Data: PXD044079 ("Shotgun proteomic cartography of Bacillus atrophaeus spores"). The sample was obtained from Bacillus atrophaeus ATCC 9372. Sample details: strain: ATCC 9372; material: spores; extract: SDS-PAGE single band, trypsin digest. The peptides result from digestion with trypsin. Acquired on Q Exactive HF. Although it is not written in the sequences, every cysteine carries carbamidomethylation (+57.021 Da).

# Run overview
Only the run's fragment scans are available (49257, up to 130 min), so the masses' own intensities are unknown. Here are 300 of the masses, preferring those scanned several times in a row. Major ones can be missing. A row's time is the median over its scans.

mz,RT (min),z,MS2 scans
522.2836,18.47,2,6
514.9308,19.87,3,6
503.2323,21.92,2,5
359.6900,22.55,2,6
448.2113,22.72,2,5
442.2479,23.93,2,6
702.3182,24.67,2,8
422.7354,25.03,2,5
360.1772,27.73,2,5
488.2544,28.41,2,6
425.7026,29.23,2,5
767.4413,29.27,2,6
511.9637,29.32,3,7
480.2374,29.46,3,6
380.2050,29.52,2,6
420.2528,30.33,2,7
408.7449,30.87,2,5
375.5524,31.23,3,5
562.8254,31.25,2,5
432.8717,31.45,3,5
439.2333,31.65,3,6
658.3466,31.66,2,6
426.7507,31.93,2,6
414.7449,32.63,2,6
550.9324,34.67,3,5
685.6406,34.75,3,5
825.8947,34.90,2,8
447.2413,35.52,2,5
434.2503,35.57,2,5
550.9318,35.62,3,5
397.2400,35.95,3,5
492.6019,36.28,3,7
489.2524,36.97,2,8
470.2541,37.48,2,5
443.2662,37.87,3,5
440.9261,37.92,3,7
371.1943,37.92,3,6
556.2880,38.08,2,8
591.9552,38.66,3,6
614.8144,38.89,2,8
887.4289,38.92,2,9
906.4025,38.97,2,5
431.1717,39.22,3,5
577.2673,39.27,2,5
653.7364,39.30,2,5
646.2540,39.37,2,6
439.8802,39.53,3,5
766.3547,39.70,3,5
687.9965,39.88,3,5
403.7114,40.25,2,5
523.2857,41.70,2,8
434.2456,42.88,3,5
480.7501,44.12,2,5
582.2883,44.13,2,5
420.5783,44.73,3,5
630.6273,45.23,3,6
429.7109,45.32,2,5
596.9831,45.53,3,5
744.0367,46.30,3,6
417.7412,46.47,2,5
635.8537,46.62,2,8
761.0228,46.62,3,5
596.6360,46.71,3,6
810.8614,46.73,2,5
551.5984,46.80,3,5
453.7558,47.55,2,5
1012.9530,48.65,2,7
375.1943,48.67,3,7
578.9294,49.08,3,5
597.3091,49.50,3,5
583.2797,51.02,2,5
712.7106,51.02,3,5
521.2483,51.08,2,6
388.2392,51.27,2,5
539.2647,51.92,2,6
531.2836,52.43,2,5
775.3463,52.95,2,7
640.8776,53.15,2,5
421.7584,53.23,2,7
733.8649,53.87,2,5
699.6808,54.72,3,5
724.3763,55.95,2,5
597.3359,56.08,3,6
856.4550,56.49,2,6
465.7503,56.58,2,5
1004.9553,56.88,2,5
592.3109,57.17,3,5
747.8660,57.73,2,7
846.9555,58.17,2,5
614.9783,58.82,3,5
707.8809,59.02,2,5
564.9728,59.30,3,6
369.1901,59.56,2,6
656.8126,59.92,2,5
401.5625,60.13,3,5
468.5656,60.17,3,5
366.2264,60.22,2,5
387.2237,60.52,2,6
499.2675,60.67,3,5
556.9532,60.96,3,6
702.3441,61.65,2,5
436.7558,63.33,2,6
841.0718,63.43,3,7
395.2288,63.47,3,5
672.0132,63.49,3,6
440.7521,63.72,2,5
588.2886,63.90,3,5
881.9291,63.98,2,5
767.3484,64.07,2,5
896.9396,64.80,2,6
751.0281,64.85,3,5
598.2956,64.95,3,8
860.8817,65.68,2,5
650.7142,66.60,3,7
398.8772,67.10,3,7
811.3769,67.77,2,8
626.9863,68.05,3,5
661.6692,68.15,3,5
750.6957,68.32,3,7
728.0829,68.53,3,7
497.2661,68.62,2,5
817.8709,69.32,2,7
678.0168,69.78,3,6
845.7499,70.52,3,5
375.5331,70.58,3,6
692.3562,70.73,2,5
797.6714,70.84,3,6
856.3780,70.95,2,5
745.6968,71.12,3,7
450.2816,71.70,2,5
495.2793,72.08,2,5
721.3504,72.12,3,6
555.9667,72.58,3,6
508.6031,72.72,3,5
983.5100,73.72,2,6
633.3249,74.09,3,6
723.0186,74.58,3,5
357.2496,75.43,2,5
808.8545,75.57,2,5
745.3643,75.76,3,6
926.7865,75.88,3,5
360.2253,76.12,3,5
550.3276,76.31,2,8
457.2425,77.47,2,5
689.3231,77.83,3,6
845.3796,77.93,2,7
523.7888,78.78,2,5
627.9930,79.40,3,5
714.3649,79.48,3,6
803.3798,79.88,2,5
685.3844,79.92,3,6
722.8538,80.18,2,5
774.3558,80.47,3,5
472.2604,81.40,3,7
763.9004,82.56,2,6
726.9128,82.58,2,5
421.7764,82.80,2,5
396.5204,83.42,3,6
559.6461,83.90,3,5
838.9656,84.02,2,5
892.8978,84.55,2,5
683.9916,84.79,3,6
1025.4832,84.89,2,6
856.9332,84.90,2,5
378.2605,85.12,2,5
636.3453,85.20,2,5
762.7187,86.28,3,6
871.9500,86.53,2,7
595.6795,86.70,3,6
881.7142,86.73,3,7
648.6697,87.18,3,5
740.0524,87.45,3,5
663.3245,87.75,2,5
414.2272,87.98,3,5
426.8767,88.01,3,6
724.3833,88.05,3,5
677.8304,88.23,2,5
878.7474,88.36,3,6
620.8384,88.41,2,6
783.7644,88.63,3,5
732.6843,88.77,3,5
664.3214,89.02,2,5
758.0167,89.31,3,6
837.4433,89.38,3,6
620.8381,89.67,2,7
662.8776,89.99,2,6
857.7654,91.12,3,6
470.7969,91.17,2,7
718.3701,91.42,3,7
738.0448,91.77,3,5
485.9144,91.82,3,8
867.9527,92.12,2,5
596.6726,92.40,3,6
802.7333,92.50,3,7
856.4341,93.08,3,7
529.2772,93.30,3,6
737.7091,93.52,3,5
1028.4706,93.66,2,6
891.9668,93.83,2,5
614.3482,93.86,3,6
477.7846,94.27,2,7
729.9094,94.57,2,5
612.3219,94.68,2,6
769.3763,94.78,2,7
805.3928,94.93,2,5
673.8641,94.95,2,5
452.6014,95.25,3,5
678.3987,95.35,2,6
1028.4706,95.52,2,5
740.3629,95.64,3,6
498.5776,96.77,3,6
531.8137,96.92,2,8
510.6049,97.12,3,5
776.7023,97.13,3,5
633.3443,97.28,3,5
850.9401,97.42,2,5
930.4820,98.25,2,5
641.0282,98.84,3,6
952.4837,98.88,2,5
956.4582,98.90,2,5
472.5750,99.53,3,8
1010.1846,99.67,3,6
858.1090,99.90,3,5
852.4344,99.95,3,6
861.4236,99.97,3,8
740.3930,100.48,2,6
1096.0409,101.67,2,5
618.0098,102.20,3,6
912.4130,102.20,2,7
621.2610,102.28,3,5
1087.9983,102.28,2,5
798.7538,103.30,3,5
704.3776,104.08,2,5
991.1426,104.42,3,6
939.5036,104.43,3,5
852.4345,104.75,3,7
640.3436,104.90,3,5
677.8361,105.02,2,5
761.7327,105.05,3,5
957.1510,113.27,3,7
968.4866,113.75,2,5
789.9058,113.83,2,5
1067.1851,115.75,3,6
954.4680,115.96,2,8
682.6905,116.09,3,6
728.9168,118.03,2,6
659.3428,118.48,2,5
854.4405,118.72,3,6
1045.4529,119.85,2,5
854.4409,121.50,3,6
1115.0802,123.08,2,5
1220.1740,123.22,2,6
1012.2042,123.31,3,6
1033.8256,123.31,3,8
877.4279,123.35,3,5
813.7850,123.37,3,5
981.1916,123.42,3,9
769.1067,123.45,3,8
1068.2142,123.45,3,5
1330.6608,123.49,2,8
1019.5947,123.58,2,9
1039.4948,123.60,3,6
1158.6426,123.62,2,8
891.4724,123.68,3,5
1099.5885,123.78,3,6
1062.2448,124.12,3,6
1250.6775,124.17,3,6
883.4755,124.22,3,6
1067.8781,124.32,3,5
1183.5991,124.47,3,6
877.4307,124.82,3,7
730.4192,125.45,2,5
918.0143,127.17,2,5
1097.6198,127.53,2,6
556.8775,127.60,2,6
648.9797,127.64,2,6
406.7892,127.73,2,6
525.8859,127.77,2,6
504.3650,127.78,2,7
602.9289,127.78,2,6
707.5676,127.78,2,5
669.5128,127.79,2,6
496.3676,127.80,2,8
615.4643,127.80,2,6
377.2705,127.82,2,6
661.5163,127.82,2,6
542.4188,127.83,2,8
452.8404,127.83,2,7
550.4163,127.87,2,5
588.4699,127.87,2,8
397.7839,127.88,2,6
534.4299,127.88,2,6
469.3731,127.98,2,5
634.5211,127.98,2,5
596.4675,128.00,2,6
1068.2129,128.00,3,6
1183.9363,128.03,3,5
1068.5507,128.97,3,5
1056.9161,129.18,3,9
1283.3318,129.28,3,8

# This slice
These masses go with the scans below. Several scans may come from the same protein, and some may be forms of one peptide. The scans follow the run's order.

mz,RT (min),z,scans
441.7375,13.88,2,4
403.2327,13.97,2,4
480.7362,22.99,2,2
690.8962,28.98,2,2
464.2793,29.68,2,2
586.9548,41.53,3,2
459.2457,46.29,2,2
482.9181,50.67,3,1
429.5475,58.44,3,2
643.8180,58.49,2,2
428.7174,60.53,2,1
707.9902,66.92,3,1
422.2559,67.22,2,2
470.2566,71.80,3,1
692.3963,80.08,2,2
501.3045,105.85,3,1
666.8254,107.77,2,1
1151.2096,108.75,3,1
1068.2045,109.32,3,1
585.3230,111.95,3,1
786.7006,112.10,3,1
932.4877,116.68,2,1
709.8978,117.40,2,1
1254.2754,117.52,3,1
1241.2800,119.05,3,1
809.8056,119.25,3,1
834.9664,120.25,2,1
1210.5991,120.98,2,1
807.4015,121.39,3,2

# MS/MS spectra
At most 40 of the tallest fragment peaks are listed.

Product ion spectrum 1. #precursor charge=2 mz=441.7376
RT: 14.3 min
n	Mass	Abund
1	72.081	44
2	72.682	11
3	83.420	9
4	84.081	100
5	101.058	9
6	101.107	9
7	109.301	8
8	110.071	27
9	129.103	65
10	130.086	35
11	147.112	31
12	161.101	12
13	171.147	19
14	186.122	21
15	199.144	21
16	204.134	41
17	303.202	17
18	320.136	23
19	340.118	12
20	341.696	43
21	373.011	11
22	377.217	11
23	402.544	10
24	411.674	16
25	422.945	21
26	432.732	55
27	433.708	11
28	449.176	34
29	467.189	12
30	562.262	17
Peptide call: EAHEIVGK 90%
Annotation:
84.081 → K-NH3 immonium
129.103 → y1-H2O
432.732 → precursor-H2O++
72.081 → V immonium
341.696 → y6++
204.134 → y2
130.086 → y1-NH3
449.176 → b4-H2O
147.112 → y1
110.071 → H immonium
320.136 → b3-H2O
186.122 → y2-H2O
303.202 → y3
562.262 → b5-H2O
467.189 → b4
377.217 → y7++
101.107 → K immonium

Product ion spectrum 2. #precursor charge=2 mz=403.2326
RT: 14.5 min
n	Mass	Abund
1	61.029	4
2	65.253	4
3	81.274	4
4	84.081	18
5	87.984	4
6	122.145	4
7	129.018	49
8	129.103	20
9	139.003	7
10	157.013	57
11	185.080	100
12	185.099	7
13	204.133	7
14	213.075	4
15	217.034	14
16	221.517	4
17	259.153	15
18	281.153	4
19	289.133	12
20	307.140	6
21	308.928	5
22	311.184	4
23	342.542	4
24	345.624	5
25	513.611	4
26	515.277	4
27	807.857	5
Peptide call: unassigned

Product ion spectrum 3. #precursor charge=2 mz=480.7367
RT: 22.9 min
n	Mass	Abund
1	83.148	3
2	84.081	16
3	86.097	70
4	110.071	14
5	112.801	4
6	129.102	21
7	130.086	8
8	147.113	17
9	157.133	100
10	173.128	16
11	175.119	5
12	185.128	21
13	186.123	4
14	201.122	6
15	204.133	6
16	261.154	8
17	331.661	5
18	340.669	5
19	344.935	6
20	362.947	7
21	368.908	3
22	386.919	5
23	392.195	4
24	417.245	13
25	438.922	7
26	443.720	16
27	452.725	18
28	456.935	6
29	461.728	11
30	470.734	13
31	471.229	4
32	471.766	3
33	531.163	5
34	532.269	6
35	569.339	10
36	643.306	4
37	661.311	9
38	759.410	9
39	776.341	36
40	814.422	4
Peptide call: AIDEDGNVK 99%
Source protein: Aconitate hydratase (BATR1942_07030, A0ABM5LX00)
Annotation:
157.133 → a2
86.097 → L/I immonium
776.341 → y7
185.128 → b2
129.102 → y1-H2O
147.113 → y1
84.081 → K-NH3 immonium
417.245 → y4
661.311 → y6
130.086 → y1-NH3
532.269 → y5
643.306 → y6-H2O

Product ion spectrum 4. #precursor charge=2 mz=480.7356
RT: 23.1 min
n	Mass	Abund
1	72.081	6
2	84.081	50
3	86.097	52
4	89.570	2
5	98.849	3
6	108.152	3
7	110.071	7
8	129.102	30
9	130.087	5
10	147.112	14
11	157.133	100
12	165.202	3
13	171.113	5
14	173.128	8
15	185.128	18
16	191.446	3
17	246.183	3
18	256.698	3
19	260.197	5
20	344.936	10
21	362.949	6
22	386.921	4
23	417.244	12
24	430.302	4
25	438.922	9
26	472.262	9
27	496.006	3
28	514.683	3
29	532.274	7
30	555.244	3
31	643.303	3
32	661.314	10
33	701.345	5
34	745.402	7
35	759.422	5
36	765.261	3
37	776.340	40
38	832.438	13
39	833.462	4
Same precursor as scan 3 and at about the same time. Recurring here: scan 3's b2, y1, y4, y5, y6 and y7.
Peptide call: AIDEDGNVK 99%
Source protein: Aconitate hydratase (BATR1942_07030, A0ABM5LX00)
Annotation:
157.133 → a2
86.097 → L/I immonium
84.081 → K-NH3 immonium
776.340 → y7
129.102 → y1-H2O
185.128 → b2
147.112 → y1
417.244 → y4
661.314 → y6
532.274 → y5
72.081 → V immonium
130.087 → y1-NH3
246.183 → y2
643.303 → y6-H2O

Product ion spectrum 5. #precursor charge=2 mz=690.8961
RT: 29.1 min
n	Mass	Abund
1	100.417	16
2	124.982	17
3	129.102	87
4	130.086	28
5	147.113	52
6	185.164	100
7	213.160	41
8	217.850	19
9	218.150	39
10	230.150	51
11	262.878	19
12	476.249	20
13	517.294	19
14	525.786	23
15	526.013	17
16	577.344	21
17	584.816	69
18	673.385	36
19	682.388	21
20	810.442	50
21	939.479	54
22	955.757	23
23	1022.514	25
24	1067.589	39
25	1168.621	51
Peptide call: VITKEHVENLAK 99%
Source protein: Aconitate hydratase (BATR1942_07030, A0ABM5LX00)
Annotation:
185.164 → a2
129.102 → y1-H2O
584.816 → y10++
939.479 → y8
147.113 → y1
1168.621 → y10
230.150 → int(TK)
810.442 → y7
213.160 → b2
1067.589 → y9
218.150 → y2
673.385 → y6
130.086 → y1-NH3
525.786 → b9++
682.388 → precursor-NH3++

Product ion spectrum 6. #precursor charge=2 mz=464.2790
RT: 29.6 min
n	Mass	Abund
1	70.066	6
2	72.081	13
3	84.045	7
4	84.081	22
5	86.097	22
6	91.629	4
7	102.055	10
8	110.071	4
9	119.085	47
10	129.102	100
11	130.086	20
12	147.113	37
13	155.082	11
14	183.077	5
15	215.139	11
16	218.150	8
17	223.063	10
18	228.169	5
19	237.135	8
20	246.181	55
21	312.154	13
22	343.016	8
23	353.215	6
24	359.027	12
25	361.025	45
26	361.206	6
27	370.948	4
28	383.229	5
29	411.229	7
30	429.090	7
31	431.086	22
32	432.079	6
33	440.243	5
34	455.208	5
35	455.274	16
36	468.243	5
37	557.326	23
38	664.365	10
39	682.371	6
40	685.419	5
Peptide call: ELKPVDVK 99%
Source protein: UDP-N-acetylglucosamine 1-carboxyvinyltransferase (murA, A0ABM5M284)
Annotation:
129.102 → y1-H2O
246.181 → y2
147.113 → y1
557.326 → y5
86.097 → L/I immonium
84.081 → K-NH3 immonium
130.086 → y1-NH3
455.274 → precursor-H2O++
312.154 → int(PVD)
72.081 → V immonium
215.139 → a2
664.365 → b6-H2O
102.055 → a1
84.045 → E-H2O immonium
682.371 → b6
353.215 → b3-H2O
70.066 → P immonium
361.206 → y3
228.169 → y2-H2O
685.419 → y6

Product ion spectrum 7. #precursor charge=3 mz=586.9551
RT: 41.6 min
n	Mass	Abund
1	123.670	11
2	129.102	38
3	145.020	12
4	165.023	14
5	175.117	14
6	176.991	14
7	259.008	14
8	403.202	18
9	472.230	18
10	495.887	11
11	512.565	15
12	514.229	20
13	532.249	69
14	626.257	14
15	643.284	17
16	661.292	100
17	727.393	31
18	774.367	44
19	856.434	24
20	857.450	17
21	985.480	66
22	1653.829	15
Peptide call: KPITASEEELEENNR 99%
Source protein: Ribosomal RNA small subunit methyltransferase H (mraW, A0ABM5LVV4)
Annotation:
661.292 → y5
532.249 → y4
985.480 → b9
774.367 → y6
727.393 → b7
856.434 → b8
514.229 → y4-H2O
403.202 → y3
175.117 → y1

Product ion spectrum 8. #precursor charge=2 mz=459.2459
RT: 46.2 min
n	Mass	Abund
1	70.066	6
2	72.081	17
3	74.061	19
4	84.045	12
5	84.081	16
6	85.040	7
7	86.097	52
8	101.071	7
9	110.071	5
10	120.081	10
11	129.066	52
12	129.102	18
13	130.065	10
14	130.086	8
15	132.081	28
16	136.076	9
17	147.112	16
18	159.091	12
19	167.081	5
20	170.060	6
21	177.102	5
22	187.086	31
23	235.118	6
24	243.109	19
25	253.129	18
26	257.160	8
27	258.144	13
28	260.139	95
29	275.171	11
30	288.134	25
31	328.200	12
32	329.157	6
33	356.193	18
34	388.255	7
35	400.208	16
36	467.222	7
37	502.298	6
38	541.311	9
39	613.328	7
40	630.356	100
Peptide call: TWGANLQK 99%
Source protein: Large ribosomal subunit protein bL28 (rpmB, A0ABM5LWD5)
Annotation:
630.356 → y6
260.139 → a2
86.097 → L/I immonium
129.066 → int(GA)
288.134 → b2
243.109 → int(GAN)
74.061 → a1
129.102 → y1-H2O
356.193 → int(NLQ)
400.208 → y7-NH3++
84.081 → K-NH3 immonium
147.112 → y1
258.144 → y2-NH3
159.091 → W immonium
84.045 → Q-NH3 immonium
275.171 → y2
257.160 → y2-H2O
130.086 → y1-NH3
388.255 → y3
101.071 → Q immonium
613.328 → y6-NH3
502.298 → y4

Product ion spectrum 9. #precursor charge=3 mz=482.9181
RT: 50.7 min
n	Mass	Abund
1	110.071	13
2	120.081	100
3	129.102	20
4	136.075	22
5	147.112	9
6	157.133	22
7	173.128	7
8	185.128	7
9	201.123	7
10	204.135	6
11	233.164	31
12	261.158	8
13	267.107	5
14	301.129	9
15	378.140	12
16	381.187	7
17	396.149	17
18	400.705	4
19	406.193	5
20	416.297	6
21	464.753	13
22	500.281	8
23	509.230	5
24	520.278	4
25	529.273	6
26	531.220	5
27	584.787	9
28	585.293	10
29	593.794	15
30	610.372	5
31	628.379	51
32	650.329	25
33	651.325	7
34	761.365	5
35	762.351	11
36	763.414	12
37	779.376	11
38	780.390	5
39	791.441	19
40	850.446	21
Peptide call: FLEEHYPDRLK 99%
Source protein: Ribosome biogenesis GTPase A (rbgA, A0ABM5LW78)
Annotation:
120.081 → F immonium
628.379 → y5
233.164 → a2
650.329 → y10++
136.075 → Y immonium
129.102 → y1-H2O
791.441 → y6
396.149 → int(EEH)
593.794 → y9++
110.071 → H immonium
464.753 → y7++
378.140 → int(EEH-H2O)
585.293 → y9-H2O++ M+1
584.787 → y9-H2O++
147.112 → y1
301.129 → int(HY)
261.158 → b2
416.297 → y3
529.273 → y8++
509.230 → int(LEEH)
267.107 → int(EH)
610.372 → y5-H2O

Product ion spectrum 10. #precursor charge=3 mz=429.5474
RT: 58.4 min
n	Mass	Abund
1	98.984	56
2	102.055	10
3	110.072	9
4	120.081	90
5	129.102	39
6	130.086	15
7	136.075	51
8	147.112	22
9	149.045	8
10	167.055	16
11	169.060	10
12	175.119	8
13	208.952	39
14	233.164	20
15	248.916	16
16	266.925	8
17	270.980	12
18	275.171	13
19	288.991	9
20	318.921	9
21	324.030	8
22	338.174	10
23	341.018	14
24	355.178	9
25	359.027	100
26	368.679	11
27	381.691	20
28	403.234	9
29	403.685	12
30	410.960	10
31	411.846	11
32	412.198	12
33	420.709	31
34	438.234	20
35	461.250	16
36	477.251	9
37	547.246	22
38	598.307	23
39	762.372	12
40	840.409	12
Peptide call: EGFINQHWGAK 99%
Source protein: Peptide methionine sulfoxide reductase MsrA (msrA, A0ABM5LXQ4)
Annotation:
120.081 → F immonium
129.102 → y1-H2O
420.709 → y7++
598.307 → y5
147.112 → y1
461.250 → y4
130.086 → y1-NH3
275.171 → y3
840.409 → y7
412.198 → y7-NH3++
169.060 → b2-H2O
102.055 → a1
355.178 → y6-NH3++
110.072 → H immonium
477.251 → y8++

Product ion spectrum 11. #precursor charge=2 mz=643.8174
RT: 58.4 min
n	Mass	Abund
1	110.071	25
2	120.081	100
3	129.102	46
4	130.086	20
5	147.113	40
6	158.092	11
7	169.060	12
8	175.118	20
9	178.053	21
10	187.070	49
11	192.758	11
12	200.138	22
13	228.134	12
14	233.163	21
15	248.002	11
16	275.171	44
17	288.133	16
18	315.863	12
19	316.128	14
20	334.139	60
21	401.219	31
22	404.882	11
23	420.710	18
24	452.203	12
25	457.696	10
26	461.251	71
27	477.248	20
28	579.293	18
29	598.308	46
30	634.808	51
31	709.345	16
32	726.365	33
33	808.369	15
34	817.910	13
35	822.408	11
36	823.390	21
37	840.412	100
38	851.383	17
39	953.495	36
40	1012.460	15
Same neutral mass as scan 10, in a different charge state and at about the same time. Shared peaks include that scan's y1, y3, y4, y5, y7, y7++ and y8++.
Peptide call: EGFINQHWGAK 99%
Source protein: Peptide methionine sulfoxide reductase MsrA (msrA, A0ABM5LXQ4)
Annotation:
120.081 → F immonium
840.412 → y7
461.251 → y4
334.139 → b3
634.808 → precursor-H2O++
187.070 → b2
598.308 → y5
129.102 → y1-H2O
275.171 → y3
147.113 → y1
953.495 → y8
726.365 → y6
110.071 → H immonium
200.138 → y2-H2O
823.390 → y7-NH3
477.248 → y8++
130.086 → y1-NH3
420.710 → y7++
579.293 → y10++
709.345 → y6-NH3
808.369 → b7-H2O
1012.460 → b8
316.128 → b3-H2O
169.060 → b2-H2O
452.203 → int(QHW)
228.134 → int(IN)

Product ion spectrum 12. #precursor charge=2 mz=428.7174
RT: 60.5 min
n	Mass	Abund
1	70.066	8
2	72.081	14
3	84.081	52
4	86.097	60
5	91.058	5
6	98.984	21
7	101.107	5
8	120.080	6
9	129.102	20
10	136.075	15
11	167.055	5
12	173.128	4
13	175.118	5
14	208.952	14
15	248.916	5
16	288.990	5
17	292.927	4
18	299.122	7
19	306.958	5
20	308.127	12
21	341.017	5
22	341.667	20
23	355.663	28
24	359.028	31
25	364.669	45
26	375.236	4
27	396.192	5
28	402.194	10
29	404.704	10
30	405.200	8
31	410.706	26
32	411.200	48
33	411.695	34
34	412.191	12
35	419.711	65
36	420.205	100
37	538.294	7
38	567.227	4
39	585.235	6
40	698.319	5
Peptide call: none found

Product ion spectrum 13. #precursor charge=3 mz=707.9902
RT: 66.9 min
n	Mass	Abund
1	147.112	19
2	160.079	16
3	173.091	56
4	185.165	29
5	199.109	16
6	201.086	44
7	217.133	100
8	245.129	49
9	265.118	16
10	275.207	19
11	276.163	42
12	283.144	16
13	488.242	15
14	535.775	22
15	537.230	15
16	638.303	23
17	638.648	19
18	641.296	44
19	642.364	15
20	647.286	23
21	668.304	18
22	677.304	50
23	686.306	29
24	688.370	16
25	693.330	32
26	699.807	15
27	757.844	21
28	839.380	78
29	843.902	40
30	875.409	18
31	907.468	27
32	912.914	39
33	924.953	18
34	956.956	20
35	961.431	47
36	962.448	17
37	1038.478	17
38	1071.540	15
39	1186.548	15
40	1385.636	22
Peptide call: AEPFYEAEDYHQGFYKK 99%
Source protein: Peptide methionine sulfoxide reductase MsrA (msrA, A0ABM5LXQ4)
Annotation:
839.380 → y13++
173.091 → a2
961.431 → y15++
201.086 → b2
641.296 → y15+++
912.914 → y14++
693.330 → y11++
907.468 → y7
535.775 → y8++
1385.636 → y11
757.844 → y12++
147.112 → y1
275.207 → y2
537.230 → int(EPFY)
642.364 → y5

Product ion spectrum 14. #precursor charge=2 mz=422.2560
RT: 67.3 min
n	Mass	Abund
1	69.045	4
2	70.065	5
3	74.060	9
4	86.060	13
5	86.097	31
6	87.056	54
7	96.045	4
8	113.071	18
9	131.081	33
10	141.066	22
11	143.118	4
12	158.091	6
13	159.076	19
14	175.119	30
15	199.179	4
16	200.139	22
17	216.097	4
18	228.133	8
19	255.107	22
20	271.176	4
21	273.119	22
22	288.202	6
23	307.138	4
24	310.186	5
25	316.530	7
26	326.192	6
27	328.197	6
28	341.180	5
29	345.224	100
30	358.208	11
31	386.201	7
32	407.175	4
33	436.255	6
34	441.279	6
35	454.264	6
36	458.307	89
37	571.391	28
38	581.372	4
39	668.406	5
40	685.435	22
Peptide call: GTNLLGIR 99%
Source protein: Aconitate hydratase (BATR1942_07030, A0ABM5LX00)
Annotation:
345.224 → y3
458.307 → y4
87.056 → N immonium
131.081 → a2
86.097 → L/I immonium
175.119 → y1
571.391 → y5
685.435 → y6
200.139 → int(NL-CO)
273.119 → b3
255.107 → b3-H2O
141.066 → b2-H2O
159.076 → b2
358.208 → a4
74.060 → T immonium
228.133 → int(NL)
386.201 → b4
288.202 → y2
328.197 → y3-NH3
158.091 → y1-NH3
441.279 → y4-NH3
668.406 → y6-NH3
216.097 → int(TN)
271.176 → y2-NH3

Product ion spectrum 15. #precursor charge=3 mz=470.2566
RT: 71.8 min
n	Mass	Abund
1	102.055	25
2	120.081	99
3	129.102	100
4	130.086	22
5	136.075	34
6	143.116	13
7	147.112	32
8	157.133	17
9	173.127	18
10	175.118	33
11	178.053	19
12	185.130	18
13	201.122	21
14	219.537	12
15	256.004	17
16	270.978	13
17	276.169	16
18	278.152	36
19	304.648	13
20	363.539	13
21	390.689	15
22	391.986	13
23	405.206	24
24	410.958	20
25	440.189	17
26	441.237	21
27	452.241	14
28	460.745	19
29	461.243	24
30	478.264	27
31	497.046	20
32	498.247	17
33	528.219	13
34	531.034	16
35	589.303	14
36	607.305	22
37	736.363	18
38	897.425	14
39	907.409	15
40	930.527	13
Peptide call: FKLLNGEETVMK 99%
Source protein: Aconitate hydratase (BATR1942_07030, A0ABM5LX00)
Annotation:
129.102 → y1-H2O
120.081 → F immonium
278.152 → y2
147.112 → y1
478.264 → y4
102.055 → E immonium
461.243 → y4-NH3
607.305 → y5
130.086 → y1-NH3
736.363 → y6
276.169 → b2
907.409 → y8
589.303 → y5-H2O

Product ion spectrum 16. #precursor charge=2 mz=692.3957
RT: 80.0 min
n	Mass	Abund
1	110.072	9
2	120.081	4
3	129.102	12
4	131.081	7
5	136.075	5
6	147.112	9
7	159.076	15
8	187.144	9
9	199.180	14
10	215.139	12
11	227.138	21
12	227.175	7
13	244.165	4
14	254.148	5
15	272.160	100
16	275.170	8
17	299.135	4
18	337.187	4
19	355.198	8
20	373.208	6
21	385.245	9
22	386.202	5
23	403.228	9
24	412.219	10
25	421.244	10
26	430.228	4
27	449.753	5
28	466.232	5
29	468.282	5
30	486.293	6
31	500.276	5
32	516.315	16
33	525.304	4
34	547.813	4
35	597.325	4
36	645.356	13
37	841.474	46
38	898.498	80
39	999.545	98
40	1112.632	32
Peptide call: SAIITGPVELQGAK 99%
Source protein: UDP-N-acetylglucosamine 1-carboxyvinyltransferase (murA, A0ABM5M284)
Annotation:
272.160 → b3
999.545 → y10
898.498 → y9
841.474 → y8
1112.632 → y11
516.315 → y5
159.076 → b2
199.180 → int(II-CO)
645.356 → y6
129.102 → y1-H2O
215.139 → int(IT)
421.244 → y8++
385.245 → b4
187.144 → int(IT-CO)
403.228 → y4
147.112 → y1
355.198 → int(TGPV)
275.170 → y3
131.081 → a2
227.175 → int(II)
486.293 → b5
500.276 → y10++
254.148 → b3-H2O
449.753 → y9++
468.282 → b5-H2O
386.202 → y4-NH3
525.304 → b6-H2O
547.813 → y11-H2O++
244.165 → a3

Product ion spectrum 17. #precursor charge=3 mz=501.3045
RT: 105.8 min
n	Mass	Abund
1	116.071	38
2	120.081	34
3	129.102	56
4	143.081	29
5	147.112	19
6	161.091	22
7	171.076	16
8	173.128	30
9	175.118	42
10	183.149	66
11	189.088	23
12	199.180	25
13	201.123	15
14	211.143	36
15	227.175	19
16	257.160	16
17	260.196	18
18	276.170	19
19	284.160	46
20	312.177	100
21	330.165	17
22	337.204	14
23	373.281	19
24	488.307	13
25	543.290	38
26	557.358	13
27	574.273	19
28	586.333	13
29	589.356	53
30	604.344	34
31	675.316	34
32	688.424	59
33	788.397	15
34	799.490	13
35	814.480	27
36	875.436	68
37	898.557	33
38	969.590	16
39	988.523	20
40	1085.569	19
Peptide call: SGIFKAPIVTDILK 99%
Source protein: Peptide methionine sulfoxide reductase MsrA (msrA, A0ABM5LXQ4)
Annotation:
688.424 → y6
129.102 → y1-H2O
589.356 → y5
604.344 → b6
120.081 → F immonium
898.557 → y8
814.480 → b8
373.281 → y3
147.112 → y1
260.196 → y2
330.165 → int(TDI)
969.590 → y9
586.333 → b6-H2O
488.307 → y4
Probably co-isolated: STILPLSLTFDHR/3 at m/z 500.61, with y1 175.118, b2 189.088, y2 312.177, y4 574.273, y5 675.316, y7 875.436, y8 988.523, y9 1085.569

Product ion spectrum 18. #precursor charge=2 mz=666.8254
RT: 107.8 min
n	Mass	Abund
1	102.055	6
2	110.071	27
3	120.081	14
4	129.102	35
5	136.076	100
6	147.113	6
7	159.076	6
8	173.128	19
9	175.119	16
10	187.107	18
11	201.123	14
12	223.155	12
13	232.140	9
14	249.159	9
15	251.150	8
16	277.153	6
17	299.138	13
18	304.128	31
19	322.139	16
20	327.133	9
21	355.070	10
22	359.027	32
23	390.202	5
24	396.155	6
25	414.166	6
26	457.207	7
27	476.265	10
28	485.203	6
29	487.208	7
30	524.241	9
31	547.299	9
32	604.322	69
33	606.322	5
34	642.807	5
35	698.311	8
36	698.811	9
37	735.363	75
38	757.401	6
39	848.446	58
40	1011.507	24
Peptide call: ASYYLMGAMLGR 99%
Source protein: UDP-N-acetylglucosamine 1-carboxyvinyltransferase (murA, A0ABM5M284)
Annotation:
136.076 → Y immonium
735.363 → y7
604.322 → y6
848.446 → y8
304.128 → b3-H2O
1011.507 → y9
322.139 → b3
175.119 → y1
299.138 → int(YY-CO)
476.265 → y4
232.140 → y2
327.133 → int(YY)
547.299 → y5
249.159 → int(YL-CO)
457.207 → a4
485.203 → b4
277.153 → int(YL)
414.166 → int(SYY)
159.076 → b2
396.155 → int(SYY-H2O)

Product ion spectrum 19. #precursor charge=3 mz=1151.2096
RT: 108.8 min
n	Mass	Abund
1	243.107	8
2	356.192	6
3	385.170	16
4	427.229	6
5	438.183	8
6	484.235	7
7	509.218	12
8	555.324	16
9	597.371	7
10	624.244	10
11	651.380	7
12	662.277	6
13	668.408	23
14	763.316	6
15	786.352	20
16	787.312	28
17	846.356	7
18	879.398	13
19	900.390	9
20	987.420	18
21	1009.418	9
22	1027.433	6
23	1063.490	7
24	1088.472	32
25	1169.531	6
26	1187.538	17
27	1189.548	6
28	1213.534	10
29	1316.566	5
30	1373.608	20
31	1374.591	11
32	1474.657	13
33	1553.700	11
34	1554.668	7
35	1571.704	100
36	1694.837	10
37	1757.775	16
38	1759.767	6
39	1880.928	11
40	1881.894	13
Peptide call: IKNQIAPGTEGGYTTYWPTGEVTSIYDACMK 99%
Source protein: Aconitate hydratase (BATR1942_07030, A0ABM5LX00)
Annotation:
1571.704 → y14
1088.472 → y9
787.312 → y6
668.408 → b6
786.352 → y14++
1373.608 → y12
987.420 → y8
1187.538 → y10
1757.775 → y15
385.170 → int(PGTE)
879.398 → y15++
1474.657 → y13
509.218 → y4
1880.928 → b17
1553.700 → y14-H2O
624.244 → y5
1694.837 → b16
900.390 → y7
438.183 → y3
243.107 → int(NQ)
651.380 → b6-NH3
484.235 → int(PTGEV)
1554.668 → y14-NH3
597.371 → b5
1169.531 → y10-H2O
356.192 → int(NQI)
427.229 → int(NQIA)
1316.566 → y11

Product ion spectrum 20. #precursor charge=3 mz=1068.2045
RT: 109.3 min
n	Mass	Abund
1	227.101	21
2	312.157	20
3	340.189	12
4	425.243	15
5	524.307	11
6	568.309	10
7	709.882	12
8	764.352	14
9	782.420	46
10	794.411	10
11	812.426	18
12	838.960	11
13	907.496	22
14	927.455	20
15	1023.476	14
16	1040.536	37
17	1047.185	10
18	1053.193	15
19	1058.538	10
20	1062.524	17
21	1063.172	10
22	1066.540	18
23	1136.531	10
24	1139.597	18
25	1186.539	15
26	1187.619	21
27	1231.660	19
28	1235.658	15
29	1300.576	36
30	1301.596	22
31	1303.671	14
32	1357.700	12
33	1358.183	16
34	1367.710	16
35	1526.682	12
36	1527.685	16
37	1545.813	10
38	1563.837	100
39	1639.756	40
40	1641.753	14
Peptide call: AMDSVGGDPDKINPEIPVDLVIDHSVQVDK 90%
Source protein: Aconitate hydratase (BATR1942_07030, A0ABM5LX00)
Annotation:
1563.837 → y14
782.420 → y14++
1639.756 → b16
1040.536 → y9
1300.576 → b13
227.101 → int(PE)
927.455 → y8
312.157 → int(PVD)
1139.597 → y10
812.426 → y7
1062.524 → precursor-NH3+++
1527.685 → b15 M+1
1367.710 → y12
1235.658 → y22++
1186.539 → b12
1526.682 → b15
524.307 → int(PVDLV)
838.960 → y15++
568.309 → int(PDKIN)
1545.813 → y14-H2O
794.411 → y7-H2O

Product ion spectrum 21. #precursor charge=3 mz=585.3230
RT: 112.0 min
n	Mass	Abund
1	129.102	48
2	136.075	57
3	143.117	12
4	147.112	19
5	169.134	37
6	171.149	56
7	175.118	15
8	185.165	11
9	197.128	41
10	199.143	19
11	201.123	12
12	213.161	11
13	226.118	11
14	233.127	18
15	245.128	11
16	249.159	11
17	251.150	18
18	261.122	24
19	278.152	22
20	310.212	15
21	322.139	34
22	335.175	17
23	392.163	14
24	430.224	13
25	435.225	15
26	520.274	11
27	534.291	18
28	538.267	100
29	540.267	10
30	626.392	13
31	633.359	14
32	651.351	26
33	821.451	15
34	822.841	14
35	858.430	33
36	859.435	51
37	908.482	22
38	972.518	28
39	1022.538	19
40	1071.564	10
Peptide call: VVTGYLVNSGLLPYMK 99%
Source protein: Aconitate hydratase (BATR1942_07030, A0ABM5LX00)
Annotation:
538.267 → y4
136.075 → Y immonium
171.149 → a2
129.102 → y1-H2O
322.139 → int(TGY)
972.518 → b10-H2O
651.351 → y5
261.122 → int(PY)
908.482 → y8
278.152 → y2
147.112 → y1
199.143 → b2
1022.538 → y9
233.127 → int(PY-CO)
821.451 → y7
435.225 → int(TGYL)
633.359 → b6
392.163 → int(PYM)
201.123 → int(VT)
213.161 → int(LV)
520.274 → b5
185.165 → int(LV-CO)

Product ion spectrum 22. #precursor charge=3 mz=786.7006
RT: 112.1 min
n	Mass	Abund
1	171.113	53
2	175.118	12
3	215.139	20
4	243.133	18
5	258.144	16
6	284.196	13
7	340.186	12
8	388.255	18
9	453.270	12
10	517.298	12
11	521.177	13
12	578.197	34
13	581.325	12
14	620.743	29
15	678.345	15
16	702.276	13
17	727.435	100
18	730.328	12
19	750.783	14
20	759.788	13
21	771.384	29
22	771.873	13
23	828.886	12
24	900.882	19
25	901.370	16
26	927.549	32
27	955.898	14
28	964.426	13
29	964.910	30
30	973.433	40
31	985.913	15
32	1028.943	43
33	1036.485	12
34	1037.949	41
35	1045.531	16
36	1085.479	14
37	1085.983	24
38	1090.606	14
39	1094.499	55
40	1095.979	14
Peptide call: not identified

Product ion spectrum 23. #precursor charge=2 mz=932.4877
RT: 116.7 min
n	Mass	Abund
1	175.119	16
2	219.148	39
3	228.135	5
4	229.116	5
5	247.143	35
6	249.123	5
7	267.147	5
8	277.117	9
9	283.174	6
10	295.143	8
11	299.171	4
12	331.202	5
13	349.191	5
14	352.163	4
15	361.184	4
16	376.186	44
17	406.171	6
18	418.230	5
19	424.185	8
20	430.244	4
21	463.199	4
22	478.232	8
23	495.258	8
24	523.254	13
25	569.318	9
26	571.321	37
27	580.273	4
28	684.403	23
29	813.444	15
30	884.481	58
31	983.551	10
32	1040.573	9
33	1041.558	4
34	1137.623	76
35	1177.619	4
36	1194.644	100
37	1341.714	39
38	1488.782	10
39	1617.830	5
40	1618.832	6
Peptide call: FVEFFGPGVAELPLADR 99%
Source protein: Aconitate hydratase (BATR1942_07030, A0ABM5LX00)
Annotation:
1194.644 → y12
1137.623 → y11
884.481 → y8
376.186 → b3
1341.714 → y13
219.148 → a2
571.321 → y5
247.143 → b2
684.403 → y6
175.119 → y1
813.444 → y7
523.254 → b4
1488.782 → y14
983.551 → y9
277.117 → int(EF)
569.318 → y11++
1040.573 → y10
295.143 → int(FF)
495.258 → a4
424.185 → int(EFF)
1618.832 → y15 M+1
229.116 → int(VE)
267.147 → int(FF-CO)
1617.830 → y15
249.123 → int(EF-CO)
228.135 → int(GVA)
361.184 → y3
1177.619 → y12-NH3
352.163 → int(FFG)

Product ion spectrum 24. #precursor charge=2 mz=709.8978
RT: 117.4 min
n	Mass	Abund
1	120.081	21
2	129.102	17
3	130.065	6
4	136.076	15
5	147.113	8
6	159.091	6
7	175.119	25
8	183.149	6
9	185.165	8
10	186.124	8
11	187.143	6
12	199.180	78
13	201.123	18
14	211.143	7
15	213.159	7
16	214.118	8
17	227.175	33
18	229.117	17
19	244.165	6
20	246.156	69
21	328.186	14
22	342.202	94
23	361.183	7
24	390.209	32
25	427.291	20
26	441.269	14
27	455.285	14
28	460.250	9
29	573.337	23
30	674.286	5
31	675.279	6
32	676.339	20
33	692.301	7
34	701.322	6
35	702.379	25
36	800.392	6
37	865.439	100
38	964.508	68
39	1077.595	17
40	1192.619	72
Peptide call: LIDIVYELVDAR 99%
Source protein: Ribosome biogenesis GTPase A (rbgA, A0ABM5LW78)
Annotation:
865.439 → y7
342.202 → b3
199.180 → a2
1192.619 → y10
246.156 → y2
964.508 → y8
227.175 → b2
175.119 → y1
702.379 → y6
573.337 → y5
427.291 → a4
201.123 → int(ID-CO)
1077.595 → y9
229.117 → int(ID)
136.076 → Y immonium
441.269 → int(IDIV)
328.186 → int(DIV)
455.285 → b4
460.250 → y4
185.165 → int(IV-CO)
361.183 → y3
213.159 → int(IV)

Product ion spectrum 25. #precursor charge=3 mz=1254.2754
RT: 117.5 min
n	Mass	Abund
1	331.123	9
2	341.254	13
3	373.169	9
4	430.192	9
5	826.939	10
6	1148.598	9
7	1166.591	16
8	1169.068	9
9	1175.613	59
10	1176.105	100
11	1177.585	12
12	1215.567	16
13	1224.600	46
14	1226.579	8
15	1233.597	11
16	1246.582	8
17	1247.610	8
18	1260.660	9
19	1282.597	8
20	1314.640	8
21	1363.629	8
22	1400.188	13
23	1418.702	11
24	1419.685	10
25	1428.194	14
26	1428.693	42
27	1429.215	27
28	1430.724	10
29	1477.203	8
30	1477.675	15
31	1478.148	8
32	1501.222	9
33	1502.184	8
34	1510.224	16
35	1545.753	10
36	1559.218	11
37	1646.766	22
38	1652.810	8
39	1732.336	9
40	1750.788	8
Peptide call: IKNQIAPGTEGGYTTYWPTGEVTSIYDACM[Oxidation]KYK as its M+2 isotope 40%; or another sequence or form 60%
Source protein: Aconitate hydratase (BATR1942_07030, A0ABM5LX00), if the peptide is right
Annotation:
1224.600 → b23-NH3++
1215.567 → y20++
1477.675 → y12-NH3
1430.724 → b14
1148.598 → b12-H2O
373.169 → y5++
1247.610 → precursor-H2O+++
1750.788 → y31-NH3++

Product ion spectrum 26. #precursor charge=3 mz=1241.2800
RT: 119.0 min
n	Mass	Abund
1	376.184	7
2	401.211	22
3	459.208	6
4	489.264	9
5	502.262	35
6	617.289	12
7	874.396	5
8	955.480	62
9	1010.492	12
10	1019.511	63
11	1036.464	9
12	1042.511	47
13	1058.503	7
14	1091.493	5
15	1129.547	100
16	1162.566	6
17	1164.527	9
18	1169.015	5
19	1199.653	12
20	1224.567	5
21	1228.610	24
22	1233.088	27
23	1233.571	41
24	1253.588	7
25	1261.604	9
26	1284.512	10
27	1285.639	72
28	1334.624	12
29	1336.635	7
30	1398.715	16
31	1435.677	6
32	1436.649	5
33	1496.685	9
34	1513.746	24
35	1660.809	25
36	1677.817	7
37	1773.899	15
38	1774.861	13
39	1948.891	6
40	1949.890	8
Peptide call: YLKDCLNEQGITEIDGVLFDLGVSSPQLDTPER 99%
Source protein: Ribosomal RNA small subunit methyltransferase H (mraW, A0ABM5LVV4)
Annotation:
1129.547 → y10
1285.639 → y12
955.480 → y8
1042.511 → y9
502.262 → y4
1660.809 → y15
1228.610 → y11
1513.746 → y14
401.211 → y3
1398.715 → y13
1773.899 → y16
1334.624 → b11
617.289 → y5
1036.464 → b8
1164.527 → b9
376.184 → int(LFD)
1677.817 → b14
1435.677 → b12
459.208 → int(TEID)
1162.566 → b20++

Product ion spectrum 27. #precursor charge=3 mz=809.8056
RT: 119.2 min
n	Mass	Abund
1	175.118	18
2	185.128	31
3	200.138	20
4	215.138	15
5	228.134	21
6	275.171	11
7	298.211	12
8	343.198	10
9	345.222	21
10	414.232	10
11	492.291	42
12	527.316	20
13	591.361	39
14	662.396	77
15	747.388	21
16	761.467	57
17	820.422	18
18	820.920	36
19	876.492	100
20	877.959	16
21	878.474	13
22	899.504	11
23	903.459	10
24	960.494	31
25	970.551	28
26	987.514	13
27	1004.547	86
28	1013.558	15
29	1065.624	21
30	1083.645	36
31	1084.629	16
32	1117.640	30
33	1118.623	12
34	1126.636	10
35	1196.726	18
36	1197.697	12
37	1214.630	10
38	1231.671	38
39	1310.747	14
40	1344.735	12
Peptide call: LAITGAIKDSIINLQDVAVFGLR 99%
Source protein: Ribosome biogenesis GTPase A (rbgA, A0ABM5LW78)
Annotation:
876.492 → y8
1004.547 → y9
662.396 → y6
761.467 → y7
492.291 → y4
591.361 → y5
1231.671 → y11
1083.645 → b11
185.128 → b2
1117.640 → y10
970.551 → b10
1065.624 → b11-H2O
228.134 → int(IN)
345.222 → y3
527.316 → b6
200.138 → int(IN-CO)
1196.726 → b12
175.118 → y1
215.138 → int(IT)
1310.747 → b13
987.514 → y9-NH3
298.211 → b3
1118.623 → b22-NH3++
343.198 → int(AITG)
1214.630 → y11-NH3

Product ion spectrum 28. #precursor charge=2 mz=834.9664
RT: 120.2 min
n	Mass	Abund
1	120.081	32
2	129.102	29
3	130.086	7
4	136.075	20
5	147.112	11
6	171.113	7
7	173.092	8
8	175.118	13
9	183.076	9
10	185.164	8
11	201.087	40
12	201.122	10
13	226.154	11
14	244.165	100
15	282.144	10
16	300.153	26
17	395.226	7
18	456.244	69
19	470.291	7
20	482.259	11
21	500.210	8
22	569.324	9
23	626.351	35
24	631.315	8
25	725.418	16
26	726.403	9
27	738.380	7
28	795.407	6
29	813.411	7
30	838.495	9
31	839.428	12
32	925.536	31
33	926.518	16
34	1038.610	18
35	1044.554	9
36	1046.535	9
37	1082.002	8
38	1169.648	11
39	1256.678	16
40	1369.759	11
Peptide call: EAVLSMLSLVGIPDPK 99%
Source protein: Dipeptide ABC transporter ATP-binding protein (BATR1942_04160, A0ABM5LVV0)
Annotation:
244.165 → y2
456.244 → y4
201.087 → b2
626.351 → y6
925.536 → y9
129.102 → y1-H2O
300.153 → b3
1038.610 → y10
725.418 → y7
926.518 → b9-H2O
1256.678 → y12
482.259 → b5-H2O
147.112 → y1
1169.648 → y11
1369.759 → y13
226.154 → y2-H2O
201.122 → int(LS)
282.144 → b3-H2O
726.403 → y14-NH3++
569.324 → y5
838.495 → y8
183.076 → b2-H2O
631.315 → b6
173.092 → a2
130.086 → y1-NH3
395.226 → b4-H2O
171.113 → int(AV)
813.411 → b8-H2O

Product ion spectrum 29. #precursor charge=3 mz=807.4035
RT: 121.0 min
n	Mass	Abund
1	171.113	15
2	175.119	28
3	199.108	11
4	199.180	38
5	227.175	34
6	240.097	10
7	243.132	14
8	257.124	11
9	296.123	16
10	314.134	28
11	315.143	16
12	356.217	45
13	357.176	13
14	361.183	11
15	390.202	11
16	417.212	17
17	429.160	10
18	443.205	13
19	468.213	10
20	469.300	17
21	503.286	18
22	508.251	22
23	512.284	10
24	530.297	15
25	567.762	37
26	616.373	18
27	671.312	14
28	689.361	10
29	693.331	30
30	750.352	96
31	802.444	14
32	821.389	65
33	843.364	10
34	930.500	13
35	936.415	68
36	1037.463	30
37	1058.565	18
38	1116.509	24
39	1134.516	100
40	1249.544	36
Peptide call: LLELFWQQIDPTDAGGQFADR 99%
Source protein: Peptide methionine sulfoxide reductase MsrA (msrA, A0ABM5LXQ4)
Annotation:
1134.516 → y11
750.352 → y7
936.415 → y9
821.389 → y8
356.217 → b3
199.180 → a2
567.762 → y11++
1249.544 → y12
227.175 → b2
693.331 → y6
1037.463 → y10
314.134 → int(DPT)
175.119 → y1
1116.509 → y11-H2O
508.251 → y4
1058.565 → b8
503.286 → int(LELF)
616.373 → b5
469.300 → b4
296.123 → int(DPT-H2O)
315.143 → int(WQ)
171.113 → int(PT-CO)
243.132 → int(LE)
802.444 → b6
443.205 → int(WQQ)
357.176 → int(QID)
930.500 → b7
361.183 → y3
257.124 → int(QQ)
199.108 → int(PT)
390.202 → int(ELF)
429.160 → int(DPTD)

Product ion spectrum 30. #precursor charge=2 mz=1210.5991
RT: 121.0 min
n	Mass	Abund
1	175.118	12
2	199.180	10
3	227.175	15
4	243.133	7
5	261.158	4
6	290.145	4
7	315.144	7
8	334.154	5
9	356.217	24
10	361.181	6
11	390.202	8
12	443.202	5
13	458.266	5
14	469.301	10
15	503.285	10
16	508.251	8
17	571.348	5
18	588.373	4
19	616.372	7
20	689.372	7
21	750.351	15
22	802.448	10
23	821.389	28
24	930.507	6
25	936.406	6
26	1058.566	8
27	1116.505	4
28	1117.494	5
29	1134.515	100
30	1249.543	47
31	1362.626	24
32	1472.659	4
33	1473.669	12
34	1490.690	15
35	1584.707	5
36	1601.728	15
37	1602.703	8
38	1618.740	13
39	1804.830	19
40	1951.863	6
Same neutral mass as scan 29, in a different charge state and at about the same time. Recurring here: scan 29's b8, y1, y3, y4, y7, y8, y11 and y12.
Peptide call: LLELFWQQIDPTDAGGQFADR 99%
Source protein: Peptide methionine sulfoxide reductase MsrA (msrA, A0ABM5LXQ4)
Annotation:
1134.515 → y11
1249.543 → y12
821.389 → y8
1362.626 → y13
356.217 → b3
1804.830 → y16
1490.690 → y14
1601.728 → y15-NH3
750.351 → y7
227.175 → b2
1618.740 → y15
1473.669 → y14-NH3
175.118 → y1
503.285 → int(LELF)
199.180 → a2
469.301 → b4
802.448 → b6
508.251 → y4
1058.566 → b8
390.202 → int(ELF)
616.372 → b5
315.144 → int(WQ)
243.133 → int(LE)
361.181 → y3
930.507 → b7
334.154 → int(FW)
1117.494 → y11-NH3
443.202 → int(WQQ)
588.373 → a5
1116.505 → y11-H2O
290.145 → y2
261.158 → int(LF)

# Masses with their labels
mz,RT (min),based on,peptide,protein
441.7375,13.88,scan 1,EAHEIVGK,-
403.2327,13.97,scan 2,not assigned,-
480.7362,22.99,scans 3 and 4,AIDEDGNVK,Aconitate hydratase (A0ABM5LX00)
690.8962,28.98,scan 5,VITKEHVENLAK,Aconitate hydratase (A0ABM5LX00)
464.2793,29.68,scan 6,ELKPVDVK,murA
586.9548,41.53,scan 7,KPITASEEELEENNR,mraW
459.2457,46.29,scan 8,TWGANLQK,rpmB
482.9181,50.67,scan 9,FLEEHYPDRLK,rbgA
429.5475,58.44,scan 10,EGFINQHWGAK,msrA
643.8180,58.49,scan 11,EGFINQHWGAK,msrA
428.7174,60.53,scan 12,not assigned,-
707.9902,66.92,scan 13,AEPFYEAEDYHQGFYKK,msrA
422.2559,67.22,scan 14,GTNLLGIR,Aconitate hydratase (A0ABM5LX00)
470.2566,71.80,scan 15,FKLLNGEETVMK,Aconitate hydratase (A0ABM5LX00)
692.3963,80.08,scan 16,SAIITGPVELQGAK,murA
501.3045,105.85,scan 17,SGIFKAPIVTDILK,msrA
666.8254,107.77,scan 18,ASYYLMGAMLGR,murA
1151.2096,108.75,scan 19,IKNQIAPGTEGGYTTYWPTGEVTSIYDACMK,Aconitate hydratase (A0ABM5LX00)
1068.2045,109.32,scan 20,AMDSVGGDPDKINPEIPVDLVIDHSVQVDK,Aconitate hydratase (A0ABM5LX00)
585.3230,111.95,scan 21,VVTGYLVNSGLLPYMK,Aconitate hydratase (A0ABM5LX00)
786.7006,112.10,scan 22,not assigned,-
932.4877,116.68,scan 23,FVEFFGPGVAELPLADR,Aconitate hydratase (A0ABM5LX00)
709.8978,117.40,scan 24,LIDIVYELVDAR,rbgA
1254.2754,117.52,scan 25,IKNQIAPGTEGGYTTYWPTGEVTSIYDACM[Oxidation]KYK as its M+2 isotope (only a guess),"Aconitate hydratase (A0ABM5LX00), if the peptide is right"
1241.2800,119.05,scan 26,YLKDCLNEQGITEIDGVLFDLGVSSPQLDTPER,mraW
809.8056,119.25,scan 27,LAITGAIKDSIINLQDVAVFGLR,rbgA
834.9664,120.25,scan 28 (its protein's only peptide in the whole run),EAVLSMLSLVGIPDPK,Dipeptide ABC transporter ATP-binding protein (A0ABM5LVV0) (rests on one peptide)
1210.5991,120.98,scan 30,LLELFWQQIDPTDAGGQFADR,msrA
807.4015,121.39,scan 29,LLELFWQQIDPTDAGGQFADR,msrA

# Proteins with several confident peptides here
- Scans 3, 4, 5, 14, 15, 19, 20, 21 and 23: 8 peptides of Aconitate hydratase (BATR1942_07030, A0ABM5LX00). These scans cover residues 63-74, 112-141, 290-306, 426-437, 489-504, 741-771, 799-806 and 866-874 of its 907 residues. Scan 25 may belong here too.
- Scans 6, 16 and 18: 3 peptides of UDP-N-acetylglucosamine 1-carboxyvinyltransferase (murA, A0ABM5M284). These scans cover residues 93-104, 288-295 and 351-364 of its 429 residues.
- Scans 7 and 26: 2 peptides of Ribosomal RNA small subunit methyltransferase H (mraW, A0ABM5LVV4). These scans cover residues 81-113 and 284-298 of its 311 residues.
- Scans 9, 24 and 27: 3 peptides of Ribosome biogenesis GTPase A (rbgA, A0ABM5LW78). These scans cover residues 23-34 and 189-222 of its 281 residues.
- Scans 10, 11, 13, 17, 29 and 30: 4 peptides of Peptide methionine sulfoxide reductase MsrA (msrA, A0ABM5LXQ4). These scans cover residues 73-93, 122-152 and 167-177 of its 177 residues.